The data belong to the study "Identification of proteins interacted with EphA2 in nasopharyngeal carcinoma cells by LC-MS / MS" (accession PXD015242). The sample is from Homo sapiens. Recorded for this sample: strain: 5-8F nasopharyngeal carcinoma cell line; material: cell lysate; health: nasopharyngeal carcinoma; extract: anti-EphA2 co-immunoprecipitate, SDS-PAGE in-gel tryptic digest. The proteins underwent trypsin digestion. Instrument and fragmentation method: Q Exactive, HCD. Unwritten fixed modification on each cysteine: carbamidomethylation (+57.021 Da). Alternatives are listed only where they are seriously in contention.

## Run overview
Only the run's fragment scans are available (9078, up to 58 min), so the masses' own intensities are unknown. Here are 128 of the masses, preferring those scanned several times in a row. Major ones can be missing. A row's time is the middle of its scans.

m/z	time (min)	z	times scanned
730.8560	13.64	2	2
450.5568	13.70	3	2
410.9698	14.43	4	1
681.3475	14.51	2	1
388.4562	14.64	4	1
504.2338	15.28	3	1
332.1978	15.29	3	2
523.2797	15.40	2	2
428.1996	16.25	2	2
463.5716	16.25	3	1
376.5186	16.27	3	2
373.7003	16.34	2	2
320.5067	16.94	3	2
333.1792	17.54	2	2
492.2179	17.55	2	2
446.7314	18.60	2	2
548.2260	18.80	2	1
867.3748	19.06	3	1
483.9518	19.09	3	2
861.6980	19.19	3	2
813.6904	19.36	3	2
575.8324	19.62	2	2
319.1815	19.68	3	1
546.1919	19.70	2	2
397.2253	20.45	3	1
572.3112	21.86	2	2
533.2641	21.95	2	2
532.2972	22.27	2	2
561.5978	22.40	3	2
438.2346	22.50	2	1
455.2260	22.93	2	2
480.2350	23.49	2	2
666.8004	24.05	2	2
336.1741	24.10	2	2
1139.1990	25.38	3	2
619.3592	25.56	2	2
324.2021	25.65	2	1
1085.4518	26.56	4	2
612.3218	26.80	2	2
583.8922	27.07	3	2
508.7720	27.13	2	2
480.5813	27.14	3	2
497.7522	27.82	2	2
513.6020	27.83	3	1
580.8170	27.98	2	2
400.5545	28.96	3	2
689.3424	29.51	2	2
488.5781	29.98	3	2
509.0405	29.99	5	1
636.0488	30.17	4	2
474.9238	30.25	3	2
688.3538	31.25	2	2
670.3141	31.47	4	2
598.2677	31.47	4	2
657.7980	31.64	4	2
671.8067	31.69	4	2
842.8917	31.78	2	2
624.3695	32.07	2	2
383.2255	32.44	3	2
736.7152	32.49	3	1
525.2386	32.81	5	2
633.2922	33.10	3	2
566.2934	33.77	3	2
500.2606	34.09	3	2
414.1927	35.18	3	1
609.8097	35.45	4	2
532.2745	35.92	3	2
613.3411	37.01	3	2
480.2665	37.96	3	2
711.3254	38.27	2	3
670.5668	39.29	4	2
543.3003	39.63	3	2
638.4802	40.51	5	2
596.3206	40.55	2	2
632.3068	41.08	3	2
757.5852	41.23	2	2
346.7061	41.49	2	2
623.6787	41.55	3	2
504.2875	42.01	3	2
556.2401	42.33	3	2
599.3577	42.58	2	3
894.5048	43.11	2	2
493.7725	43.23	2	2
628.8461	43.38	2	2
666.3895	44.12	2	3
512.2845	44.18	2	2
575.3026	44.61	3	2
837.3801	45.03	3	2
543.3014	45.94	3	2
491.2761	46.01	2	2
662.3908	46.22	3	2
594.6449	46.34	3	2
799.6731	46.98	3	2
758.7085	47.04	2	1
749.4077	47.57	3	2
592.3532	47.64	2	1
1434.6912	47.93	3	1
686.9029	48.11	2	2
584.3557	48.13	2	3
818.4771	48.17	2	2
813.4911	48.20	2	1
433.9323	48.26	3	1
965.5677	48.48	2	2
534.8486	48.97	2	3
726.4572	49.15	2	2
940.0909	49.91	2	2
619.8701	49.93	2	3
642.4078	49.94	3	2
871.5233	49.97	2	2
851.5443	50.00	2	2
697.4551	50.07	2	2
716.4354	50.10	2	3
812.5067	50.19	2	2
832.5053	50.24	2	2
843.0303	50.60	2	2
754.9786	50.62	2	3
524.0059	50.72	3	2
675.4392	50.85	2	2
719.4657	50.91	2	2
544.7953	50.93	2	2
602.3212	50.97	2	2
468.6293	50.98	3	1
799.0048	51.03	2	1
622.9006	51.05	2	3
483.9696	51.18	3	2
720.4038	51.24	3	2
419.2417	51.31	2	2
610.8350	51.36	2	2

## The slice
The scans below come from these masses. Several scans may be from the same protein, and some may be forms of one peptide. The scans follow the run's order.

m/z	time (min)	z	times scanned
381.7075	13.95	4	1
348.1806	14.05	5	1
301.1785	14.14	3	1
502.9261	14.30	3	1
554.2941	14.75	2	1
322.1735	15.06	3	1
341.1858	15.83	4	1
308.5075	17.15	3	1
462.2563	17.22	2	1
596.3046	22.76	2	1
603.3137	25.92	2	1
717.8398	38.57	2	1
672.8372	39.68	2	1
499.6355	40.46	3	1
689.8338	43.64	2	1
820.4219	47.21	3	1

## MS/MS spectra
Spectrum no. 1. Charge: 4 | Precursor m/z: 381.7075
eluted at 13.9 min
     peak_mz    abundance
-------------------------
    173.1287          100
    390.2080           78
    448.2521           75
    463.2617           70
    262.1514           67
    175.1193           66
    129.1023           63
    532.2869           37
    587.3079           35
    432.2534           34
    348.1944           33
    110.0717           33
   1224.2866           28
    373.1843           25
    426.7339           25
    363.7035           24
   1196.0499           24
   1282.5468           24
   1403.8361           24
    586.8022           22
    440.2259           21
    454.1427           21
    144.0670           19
Fragment ions: y1 at 175.1193, y2 at 262.1514, y3 at 390.2080, y5 at 532.2869, y10(2+) at 586.8022, b7(2+) at 432.2534, y3-NH3 at 373.1843, imm. H at 110.0717
Putative peptide: LTHVQRQEAAQSR 0.99

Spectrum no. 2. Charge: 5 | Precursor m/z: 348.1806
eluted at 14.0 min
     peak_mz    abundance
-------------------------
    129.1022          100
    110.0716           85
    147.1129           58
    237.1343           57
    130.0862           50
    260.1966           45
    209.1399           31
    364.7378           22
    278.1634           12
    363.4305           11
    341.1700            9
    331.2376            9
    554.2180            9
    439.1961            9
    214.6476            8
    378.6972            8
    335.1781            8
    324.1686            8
Fragment ions: y1 at 147.1129, y2 at 260.1966, y3 at 331.2376, y4(2+) at 214.6476, b2 at 237.1343, b3 at 324.1686, b4 at 439.1961, b5 at 554.2180, y1-H2O at 129.1022, y1-NH3 at 130.0862, a2 at 209.1399, imm. H at 110.0716
Putative peptide: HVSDDM(ox)KTHKNPALK 0.99

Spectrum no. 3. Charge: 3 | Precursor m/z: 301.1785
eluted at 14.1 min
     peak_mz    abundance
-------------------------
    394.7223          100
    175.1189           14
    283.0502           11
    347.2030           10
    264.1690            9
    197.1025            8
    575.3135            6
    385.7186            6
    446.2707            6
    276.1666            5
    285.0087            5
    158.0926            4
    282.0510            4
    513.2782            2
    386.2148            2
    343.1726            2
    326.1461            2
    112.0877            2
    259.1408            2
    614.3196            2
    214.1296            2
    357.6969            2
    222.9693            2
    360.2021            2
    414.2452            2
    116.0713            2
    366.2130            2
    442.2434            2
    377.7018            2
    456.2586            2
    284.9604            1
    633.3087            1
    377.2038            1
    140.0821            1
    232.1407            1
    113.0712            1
Fragment ions: y1 at 175.1189, y2 at 276.1666, y3 at 347.2030, y4 at 446.2707, y5 at 575.3135, y6(2+) at 366.2130, y7(2+) at 394.7223, b4 at 456.2586, y1-NH3 at 158.0926, y2-NH3 at 259.1408, y6-NH3(2+) at 357.6969, y7-H2O(2+) at 385.7186, y7-NH3(2+) at 386.2148, internal GR at 214.1296, internal GRE at 343.1726, internal GREV at 442.2434, imm. R-NH3 at 112.0877
Putative peptide: IGREVATR 0.99

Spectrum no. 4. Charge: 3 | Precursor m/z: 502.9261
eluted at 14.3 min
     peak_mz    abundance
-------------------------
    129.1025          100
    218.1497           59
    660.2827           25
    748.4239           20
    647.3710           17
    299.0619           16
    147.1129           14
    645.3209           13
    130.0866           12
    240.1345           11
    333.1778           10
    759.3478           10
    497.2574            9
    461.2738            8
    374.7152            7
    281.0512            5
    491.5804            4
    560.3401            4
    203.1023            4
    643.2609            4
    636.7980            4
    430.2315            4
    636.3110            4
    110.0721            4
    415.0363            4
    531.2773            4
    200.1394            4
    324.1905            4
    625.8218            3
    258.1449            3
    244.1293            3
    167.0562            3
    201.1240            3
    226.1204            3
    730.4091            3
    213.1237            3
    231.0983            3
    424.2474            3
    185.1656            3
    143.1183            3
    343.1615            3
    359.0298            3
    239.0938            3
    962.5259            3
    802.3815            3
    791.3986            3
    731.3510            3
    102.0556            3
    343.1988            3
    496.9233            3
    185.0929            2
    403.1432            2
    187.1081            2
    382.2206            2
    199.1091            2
Fragment ions: y1 at 147.1129, y2 at 218.1497, y3 at 333.1778, y4 at 461.2738, y5 at 560.3401, y6 at 647.3710, y6(2+) at 324.1905, y7 at 748.4239, y7(2+) at 374.7152, y8(2+) at 424.2474, y9 at 962.5259, b2 at 258.1449, b6 at 660.2827, b7 at 759.3478, b12(2+) at 645.3209, y1-H2O at 129.1025, y1-NH3 at 130.0866, y2-H2O at 200.1394, y2-NH3 at 201.1240, y7-H2O at 730.4091, b2-H2O at 240.1345, b6-NH3 at 643.2609, b12-H2O(2+) at 636.3110, b12-NH3(2+) at 636.7980, parent-H2O(3+) at 496.9233, parent-NH3(3+) at 497.2574, internal SV at 187.1081, internal ET-CO at 203.1023, internal ET at 231.0983, internal KD at 244.1293, internal VKD at 343.1988, internal TEGD at 403.1432, internal SVKD at 430.2315, imm. E at 102.0556
Putative peptide: KETEGDVTSVKDAK 0.99

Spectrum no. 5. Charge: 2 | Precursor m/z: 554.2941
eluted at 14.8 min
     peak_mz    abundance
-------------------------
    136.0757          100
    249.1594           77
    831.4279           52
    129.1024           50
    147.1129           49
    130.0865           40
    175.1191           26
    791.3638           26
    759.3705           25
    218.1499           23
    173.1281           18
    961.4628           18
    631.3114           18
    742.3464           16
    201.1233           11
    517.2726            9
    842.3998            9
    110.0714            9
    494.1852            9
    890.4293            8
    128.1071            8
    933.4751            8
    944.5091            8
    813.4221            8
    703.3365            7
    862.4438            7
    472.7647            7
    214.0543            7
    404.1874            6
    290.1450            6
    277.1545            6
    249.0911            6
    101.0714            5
Fragment ions: y1 at 147.1129, y2 at 218.1499, y7 at 831.4279, y8 at 944.5091, y8(2+) at 472.7647, b2 at 277.1545, b6 at 791.3638, b7 at 890.4293, b8 at 961.4628, y1-H2O at 129.1024, y1-NH3 at 130.0865, y2-NH3 at 201.1233, y7-H2O at 813.4221, a2 at 249.1594, a8 at 933.4751, imm. Y at 136.0757
Putative peptide: YIENRDVAK 0.98

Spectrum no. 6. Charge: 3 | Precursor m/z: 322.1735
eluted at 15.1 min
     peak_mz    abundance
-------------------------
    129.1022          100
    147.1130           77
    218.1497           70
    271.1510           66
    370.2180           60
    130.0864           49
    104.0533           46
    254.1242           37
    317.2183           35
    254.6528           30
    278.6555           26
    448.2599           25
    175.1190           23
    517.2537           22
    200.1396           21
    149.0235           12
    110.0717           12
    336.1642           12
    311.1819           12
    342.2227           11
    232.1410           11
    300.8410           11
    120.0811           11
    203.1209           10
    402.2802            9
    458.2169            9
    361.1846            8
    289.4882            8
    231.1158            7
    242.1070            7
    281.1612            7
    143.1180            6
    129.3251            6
Fragment ions: y1 at 147.1130, y2 at 218.1497, y3 at 317.2183, y4 at 448.2599, b2 at 271.1510, b3 at 370.2180, b4 at 517.2537, y1-H2O at 129.1022, y1-NH3 at 130.0864, y2-H2O at 200.1396, b2-NH3 at 254.1242, a3 at 342.2227, parent-CH4SO(3+) at 300.8410, internal MV-CO at 203.1209, internal MV at 231.1158, imm. M at 104.0533
Putative peptide: NRVM(ox)MVAK 0.98

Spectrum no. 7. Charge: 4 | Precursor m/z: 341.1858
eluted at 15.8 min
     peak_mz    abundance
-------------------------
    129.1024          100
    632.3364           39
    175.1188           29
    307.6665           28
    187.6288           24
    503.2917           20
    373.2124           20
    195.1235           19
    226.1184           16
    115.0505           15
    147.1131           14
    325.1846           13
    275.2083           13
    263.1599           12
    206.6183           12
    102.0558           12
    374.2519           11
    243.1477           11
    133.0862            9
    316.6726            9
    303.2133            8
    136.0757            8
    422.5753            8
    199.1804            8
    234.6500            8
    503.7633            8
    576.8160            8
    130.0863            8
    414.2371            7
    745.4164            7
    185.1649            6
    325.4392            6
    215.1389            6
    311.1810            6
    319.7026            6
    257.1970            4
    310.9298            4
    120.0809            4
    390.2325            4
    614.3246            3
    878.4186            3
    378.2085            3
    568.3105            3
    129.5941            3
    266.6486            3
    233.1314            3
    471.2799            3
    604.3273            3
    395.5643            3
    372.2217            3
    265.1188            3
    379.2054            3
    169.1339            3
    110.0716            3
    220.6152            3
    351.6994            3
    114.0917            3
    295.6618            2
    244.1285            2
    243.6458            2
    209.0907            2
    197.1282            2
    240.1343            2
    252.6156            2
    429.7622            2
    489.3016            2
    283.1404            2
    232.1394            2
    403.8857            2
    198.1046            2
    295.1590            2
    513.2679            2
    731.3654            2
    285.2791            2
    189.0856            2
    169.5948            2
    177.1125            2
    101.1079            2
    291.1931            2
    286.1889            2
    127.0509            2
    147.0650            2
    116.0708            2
Fragment ions: y1 at 175.1188, y2 at 303.2133, y3 at 374.2519, y3(2+) at 187.6288, y4 at 503.2917, y5 at 632.3364, y5(2+) at 316.6726, y6 at 745.4164, y6(2+) at 373.2124, y7(2+) at 429.7622, b2 at 115.0505, b5(2+) at 252.6156, y2-NH3 at 286.1889, y4-H2O(2+) at 243.1477, y5-H2O at 614.3246, y5-H2O(2+) at 307.6665, parent-CH4SO(4+) at 325.1846, imm. K at 101.1079, imm. E at 102.0558
Putative peptide: GGNKM(ox)IIEEAKR 0.99

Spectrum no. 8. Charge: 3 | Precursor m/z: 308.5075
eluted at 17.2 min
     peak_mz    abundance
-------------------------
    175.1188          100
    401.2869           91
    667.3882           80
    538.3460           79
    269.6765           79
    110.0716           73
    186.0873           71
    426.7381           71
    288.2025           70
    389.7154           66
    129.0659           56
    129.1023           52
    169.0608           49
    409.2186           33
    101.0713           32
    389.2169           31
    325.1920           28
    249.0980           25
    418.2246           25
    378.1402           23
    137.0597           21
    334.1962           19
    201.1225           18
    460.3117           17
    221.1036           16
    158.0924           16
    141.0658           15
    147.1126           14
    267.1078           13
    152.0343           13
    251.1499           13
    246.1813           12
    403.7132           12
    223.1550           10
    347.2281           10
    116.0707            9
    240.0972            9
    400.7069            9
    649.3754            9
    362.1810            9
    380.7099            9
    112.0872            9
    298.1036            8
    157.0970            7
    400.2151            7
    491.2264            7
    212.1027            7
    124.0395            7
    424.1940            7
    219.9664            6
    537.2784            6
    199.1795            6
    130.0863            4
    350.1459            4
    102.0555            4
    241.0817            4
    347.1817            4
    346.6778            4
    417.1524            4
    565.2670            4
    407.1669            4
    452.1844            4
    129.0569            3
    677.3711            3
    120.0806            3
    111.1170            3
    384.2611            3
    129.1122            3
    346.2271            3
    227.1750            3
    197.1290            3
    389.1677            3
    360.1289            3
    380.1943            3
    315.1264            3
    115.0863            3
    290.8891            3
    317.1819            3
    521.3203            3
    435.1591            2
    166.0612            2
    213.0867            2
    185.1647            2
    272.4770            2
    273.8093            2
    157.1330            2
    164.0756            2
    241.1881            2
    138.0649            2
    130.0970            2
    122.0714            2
Fragment ions: y1 at 175.1188, y2 at 288.2025, y3 at 401.2869, y4 at 538.3460, y4(2+) at 269.6765, y5 at 667.3882, y5(2+) at 334.1962, y7(2+) at 426.7381, b2 at 129.0659, y1-NH3 at 158.0924, y3-NH3 at 384.2611, y4-NH3 at 521.3203, y5-H2O at 649.3754, y5-H2O(2+) at 325.1920, y6-NH3(2+) at 389.7154, y7-NH3(2+) at 418.2246, b3-NH3 at 240.0972, a2 at 101.0713, internal GQ at 186.0873, internal LL-CO at 199.1795, internal HL-CO at 223.1550, internal LL at 227.1750, internal EH-H2O at 249.0980, internal HL at 251.1499, internal EH at 267.1078, internal EHL-H2O at 362.1810, internal EHL at 380.1943, imm. E at 102.0555, imm. H at 110.0716, imm. R-NH3 at 112.0872, imm. R at 129.1122
Putative peptide: AGQEHLLR 0.99

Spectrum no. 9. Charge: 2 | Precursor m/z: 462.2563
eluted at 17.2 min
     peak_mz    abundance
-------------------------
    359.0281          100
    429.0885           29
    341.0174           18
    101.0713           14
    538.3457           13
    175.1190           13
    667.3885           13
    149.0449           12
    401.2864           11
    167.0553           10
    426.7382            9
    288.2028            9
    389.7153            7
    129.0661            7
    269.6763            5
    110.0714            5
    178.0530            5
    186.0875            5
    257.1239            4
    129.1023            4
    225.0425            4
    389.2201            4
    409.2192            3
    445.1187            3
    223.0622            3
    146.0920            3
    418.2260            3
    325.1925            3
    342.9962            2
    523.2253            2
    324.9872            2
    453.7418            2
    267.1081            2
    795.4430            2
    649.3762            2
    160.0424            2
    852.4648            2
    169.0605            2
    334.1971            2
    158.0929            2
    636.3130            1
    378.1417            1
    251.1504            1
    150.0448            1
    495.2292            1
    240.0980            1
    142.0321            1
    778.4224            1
The same neutral mass as scan 8, at another charge and at about the same time. Recurring here: that scan's y1, y2, y3, y4, y4(2+), y5, y5(2+) and y7(2+).
Fragment ions: y1 at 175.1190, y2 at 288.2028, y3 at 401.2864, y4 at 538.3457, y4(2+) at 269.6763, y5 at 667.3885, y5(2+) at 334.1971, y6 at 795.4430, y7 at 852.4648, y7(2+) at 426.7382, b2 at 129.0661, b3 at 257.1239, b5 at 523.2253, b6 at 636.3130, y1-NH3 at 158.0929, y5-H2O at 649.3762, y5-H2O(2+) at 325.1925, y6-NH3 at 778.4224, y6-H2O(2+) at 389.2201, y6-NH3(2+) at 389.7153, y7-NH3(2+) at 418.2260, b3-NH3 at 240.0980, a2 at 101.0713, a5 at 495.2292, parent-NH3(2+) at 453.7418, imm. H at 110.0714
Putative peptide: AGQEHLLR 0.99

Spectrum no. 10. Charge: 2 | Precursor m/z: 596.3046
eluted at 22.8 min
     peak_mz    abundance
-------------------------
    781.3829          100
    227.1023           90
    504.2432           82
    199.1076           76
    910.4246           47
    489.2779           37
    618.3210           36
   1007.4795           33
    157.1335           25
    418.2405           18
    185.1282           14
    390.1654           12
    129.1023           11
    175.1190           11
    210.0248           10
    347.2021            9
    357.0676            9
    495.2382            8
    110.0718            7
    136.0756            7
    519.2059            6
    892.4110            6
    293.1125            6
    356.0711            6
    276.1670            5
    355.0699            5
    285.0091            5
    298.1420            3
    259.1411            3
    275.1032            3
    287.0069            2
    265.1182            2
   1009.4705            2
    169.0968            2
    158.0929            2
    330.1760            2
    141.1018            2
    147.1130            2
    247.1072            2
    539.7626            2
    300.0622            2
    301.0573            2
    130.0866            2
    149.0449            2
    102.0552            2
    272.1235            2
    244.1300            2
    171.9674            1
Fragment ions: y1 at 175.1190, y2 at 276.1670, y3 at 347.2021, y4 at 418.2405, y5 at 489.2779, y6 at 618.3210, y7 at 781.3829, y8 at 910.4246, y9 at 1007.4795, y9(2+) at 504.2432, y10(2+) at 539.7626, b2 at 185.1282, y1-NH3 at 158.0929, y2-NH3 at 259.1411, y3-NH3 at 330.1760, y8-H2O at 892.4110, y9-H2O(2+) at 495.2382, a2 at 157.1335, internal AP-CO at 141.1018, internal AP at 169.0968, internal PE-CO at 199.1076, internal PE at 227.1023, internal AAT at 244.1300, internal EY-CO at 265.1182, internal EAA at 272.1235, internal EY-H2O at 275.1032, internal EY at 293.1125, internal APE at 298.1420, internal PEY at 390.1654, internal PEYE at 519.2059, imm. E at 102.0552, imm. Y at 136.0756
Putative peptide: LAPEYEAAATR 0.99

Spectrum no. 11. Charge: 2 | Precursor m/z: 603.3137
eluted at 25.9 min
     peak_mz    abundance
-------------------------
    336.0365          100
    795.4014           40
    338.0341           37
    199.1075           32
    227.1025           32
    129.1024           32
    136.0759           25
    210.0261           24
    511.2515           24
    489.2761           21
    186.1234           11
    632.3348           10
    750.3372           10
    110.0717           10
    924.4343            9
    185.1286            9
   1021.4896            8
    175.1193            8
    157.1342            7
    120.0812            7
Compared with scan 10, the neutral mass is about 14.02 Da heavier. Shared peaks include that scan's b2, y1 and y5. Shifted by that mass, divided by the ion's charge: scan 10's y6 to 632.3348, y7 to 795.4014, y8 to 924.4343, y9 to 1021.4896, y9(2+) to 511.2515.
Fragment ions: y1 at 175.1193, y5 at 489.2761, y6 at 632.3348, y7 at 795.4014, y8 at 924.4343, y9 at 1021.4896, y9(2+) at 511.2515, b2 at 185.1286, a2 at 157.1342, imm. Y at 136.0759
Putative peptide: LAPEYE(me)AAATR 0.90

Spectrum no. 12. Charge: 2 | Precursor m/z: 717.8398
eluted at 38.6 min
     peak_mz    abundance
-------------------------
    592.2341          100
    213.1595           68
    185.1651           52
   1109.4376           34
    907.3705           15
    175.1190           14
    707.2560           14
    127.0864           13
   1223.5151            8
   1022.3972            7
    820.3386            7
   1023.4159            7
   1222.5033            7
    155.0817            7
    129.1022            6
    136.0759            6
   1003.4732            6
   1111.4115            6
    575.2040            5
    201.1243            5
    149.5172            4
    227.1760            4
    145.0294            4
Fragment ions: y1 at 175.1190, y4 at 592.2341, y5 at 707.2560, y6 at 820.3386, y7 at 907.3705, y8 at 1022.3972, y9 at 1109.4376, y10 at 1222.5033, b2 at 213.1595, y4-NH3 at 575.2040, a2 at 185.1651, internal IS at 201.1243, internal LI at 227.1760, y10 13C at 1223.5151
Putative peptide: VLISDSLDPCCR 0.99

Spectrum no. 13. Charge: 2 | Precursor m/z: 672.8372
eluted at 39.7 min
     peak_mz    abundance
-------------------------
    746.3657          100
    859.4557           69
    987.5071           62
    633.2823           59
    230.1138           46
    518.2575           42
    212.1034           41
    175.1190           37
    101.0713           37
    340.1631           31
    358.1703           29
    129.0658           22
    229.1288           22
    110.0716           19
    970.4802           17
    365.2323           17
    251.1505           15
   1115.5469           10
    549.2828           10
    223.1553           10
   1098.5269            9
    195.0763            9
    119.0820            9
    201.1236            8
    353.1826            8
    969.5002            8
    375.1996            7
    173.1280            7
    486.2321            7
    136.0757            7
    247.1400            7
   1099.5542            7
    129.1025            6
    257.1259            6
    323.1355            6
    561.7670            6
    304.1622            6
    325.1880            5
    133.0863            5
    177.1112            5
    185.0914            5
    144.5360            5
Fragment ions: y1 at 175.1190, y2 at 304.1622, y3 at 375.1996, y4 at 518.2575, y5 at 633.2823, y6 at 746.3657, y7 at 859.4557, y8 at 987.5071, b2 at 129.0658, b3 at 230.1138, b4 at 358.1703, b5 at 486.2321, b9 at 970.4802, y8-H2O at 969.5002, y9-NH3 at 1098.5269, y9-H2O(2+) at 549.2828, b3-H2O at 212.1034, b4-H2O at 340.1631, a2 at 101.0713, internal QQ-CO at 229.1288, internal QQ at 257.1259
Putative peptide: GATQQILDE(me)AER 0.65; alternatively GATQQILDEAE(me)R 0.20; alternatively anything else 0.15
The peaks do not settle the modification site.

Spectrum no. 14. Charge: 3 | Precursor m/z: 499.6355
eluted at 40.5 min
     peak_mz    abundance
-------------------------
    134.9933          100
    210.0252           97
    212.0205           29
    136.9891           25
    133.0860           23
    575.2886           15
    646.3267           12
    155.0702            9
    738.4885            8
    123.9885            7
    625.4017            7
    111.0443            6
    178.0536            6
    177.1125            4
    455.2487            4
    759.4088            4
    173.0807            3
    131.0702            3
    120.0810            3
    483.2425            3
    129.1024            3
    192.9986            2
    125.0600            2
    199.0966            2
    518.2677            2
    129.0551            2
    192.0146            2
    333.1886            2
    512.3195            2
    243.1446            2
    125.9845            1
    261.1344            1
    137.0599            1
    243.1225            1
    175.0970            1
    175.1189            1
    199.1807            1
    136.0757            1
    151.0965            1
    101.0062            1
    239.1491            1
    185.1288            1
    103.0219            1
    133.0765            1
Fragment ions: y1 at 175.1189, y3 at 333.1886, y5 at 518.2677, y6 at 575.2886, y7 at 646.3267, y8 at 759.4088, b2 at 243.1446, b5 at 512.3195, b6 at 625.4017, b7 at 738.4885
Putative peptide: NKVAVLLLAGGQGTR 0.90

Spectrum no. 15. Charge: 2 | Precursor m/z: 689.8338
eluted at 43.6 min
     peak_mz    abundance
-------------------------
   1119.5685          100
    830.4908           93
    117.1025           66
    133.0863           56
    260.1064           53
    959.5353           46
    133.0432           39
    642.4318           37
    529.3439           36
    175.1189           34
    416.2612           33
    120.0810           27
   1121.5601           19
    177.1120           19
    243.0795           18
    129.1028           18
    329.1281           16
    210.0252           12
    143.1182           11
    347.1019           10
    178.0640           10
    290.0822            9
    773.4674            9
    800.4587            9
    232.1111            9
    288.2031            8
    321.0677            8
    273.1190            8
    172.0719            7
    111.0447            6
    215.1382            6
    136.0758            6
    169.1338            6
Fragment ions: y1 at 175.1189, y2 at 288.2031, y3 at 416.2612, y4 at 529.3439, y5 at 642.4318, y6 at 773.4674, y7 at 830.4908, y8 at 959.5353, y9 at 1119.5685, b2 at 260.1064, a2 at 232.1111, internal CE at 290.0822, internal CC at 321.0677, internal CEG at 347.1019, imm. C(cam) at 133.0432
Putative peptide: VCCEGMLIQLR 0.99

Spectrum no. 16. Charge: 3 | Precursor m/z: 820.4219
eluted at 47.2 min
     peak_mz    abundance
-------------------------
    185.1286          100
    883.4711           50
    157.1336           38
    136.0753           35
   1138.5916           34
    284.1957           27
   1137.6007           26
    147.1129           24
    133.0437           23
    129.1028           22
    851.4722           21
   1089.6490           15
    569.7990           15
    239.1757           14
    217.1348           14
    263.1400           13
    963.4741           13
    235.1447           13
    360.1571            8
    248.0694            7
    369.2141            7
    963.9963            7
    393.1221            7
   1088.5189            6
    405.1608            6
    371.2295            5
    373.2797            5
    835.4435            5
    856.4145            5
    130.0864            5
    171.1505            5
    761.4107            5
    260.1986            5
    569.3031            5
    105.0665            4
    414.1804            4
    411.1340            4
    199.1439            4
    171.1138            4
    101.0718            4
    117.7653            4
Fragment ions: y1 at 147.1129, y2 at 260.1986, y3 at 373.2797, y10 at 1089.6490, y14(2+) at 761.4107, y16(2+) at 883.4711, y17(2+) at 963.4741, y19(2+) at 1088.5189, b2 at 185.1286, b3 at 284.1957, y1-H2O at 129.1028, y1-NH3 at 130.0864, y16-CH4SO(2+) at 851.4722, a2 at 157.1336, internal AV at 171.1138, internal VY-CO at 235.1447, internal SC at 248.0694, internal VY at 263.1400, internal PFD at 360.1571, internal GTVL at 371.2295, internal YSC-H2O at 393.1221, internal CPF at 405.1608, internal YSC at 411.1340, imm. C(cam) at 133.0437, imm. Y at 136.0753
Putative peptide: IAVYSCPFDGM(ox)ITETKGTVLIK 0.90

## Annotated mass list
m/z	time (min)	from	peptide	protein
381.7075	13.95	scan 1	LTHVQRQEAAQSR	CCDC47
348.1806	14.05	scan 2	HVSDDM(ox)KTHKNPALK	CAP1
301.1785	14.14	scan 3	IGREVATR	PHGDH
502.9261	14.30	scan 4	KETEGDVTSVKDAK	CCT8
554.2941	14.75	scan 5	YIENRDVAK	BTBD10 (or a close relative)
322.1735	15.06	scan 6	NRVM(ox)MVAK	PDIA3
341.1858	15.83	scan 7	GGNKM(ox)IIEEAKR	CCT5
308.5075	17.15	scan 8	AGQEHLLR	UAP1 (or a close relative)
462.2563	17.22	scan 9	AGQEHLLR	UAP1 (or a close relative)
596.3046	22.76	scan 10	LAPEYEAAATR	PDIA3
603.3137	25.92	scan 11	LAPEYE(me)AAATR	PDIA3
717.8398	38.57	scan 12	VLISDSLDPCCR	PHGDH
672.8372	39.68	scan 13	GATQQILDE(me)AER (site uncertain)	CCT2
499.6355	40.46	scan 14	NKVAVLLLAGGQGTR	UAP1 (or a close relative)
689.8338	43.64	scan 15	VCCEGMLIQLR	CCDC47
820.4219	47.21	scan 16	IAVYSCPFDGM(ox)ITETKGTVLIK	CCT8

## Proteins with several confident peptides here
- Scans 1 and 15: 2 peptides of PAT complex subunit CCDC47 (CCDC47, Q96A33). These scans cover residues 213-223 and 420-432 of its 483 residues.
- Scans 3 and 12: 2 peptides of D-3-phosphoglycerate dehydrogenase (PHGDH, O43175). These scans cover residues 9-20 and 156-163 of its 533 residues.
- Scans 4 and 16: 2 peptides of T-complex protein 1 subunit theta (CCT8, P50990). These scans cover residues 225-260 of its 548 residues.
- Scans 6, 10 and 11: 2 peptides of Protein disulfide-isomerase A3 (PDIA3, P30101). These scans cover residues 63-73 and 281-288 of its 505 residues.
- Scans 8, 9 and 14: 2 peptides of UDP-N-acetylhexosamine pyrophosphorylase (UAP1, Q16222). These scans cover residues 13-20 and 101-115 of its 522 residues. Each could also come from a close relative.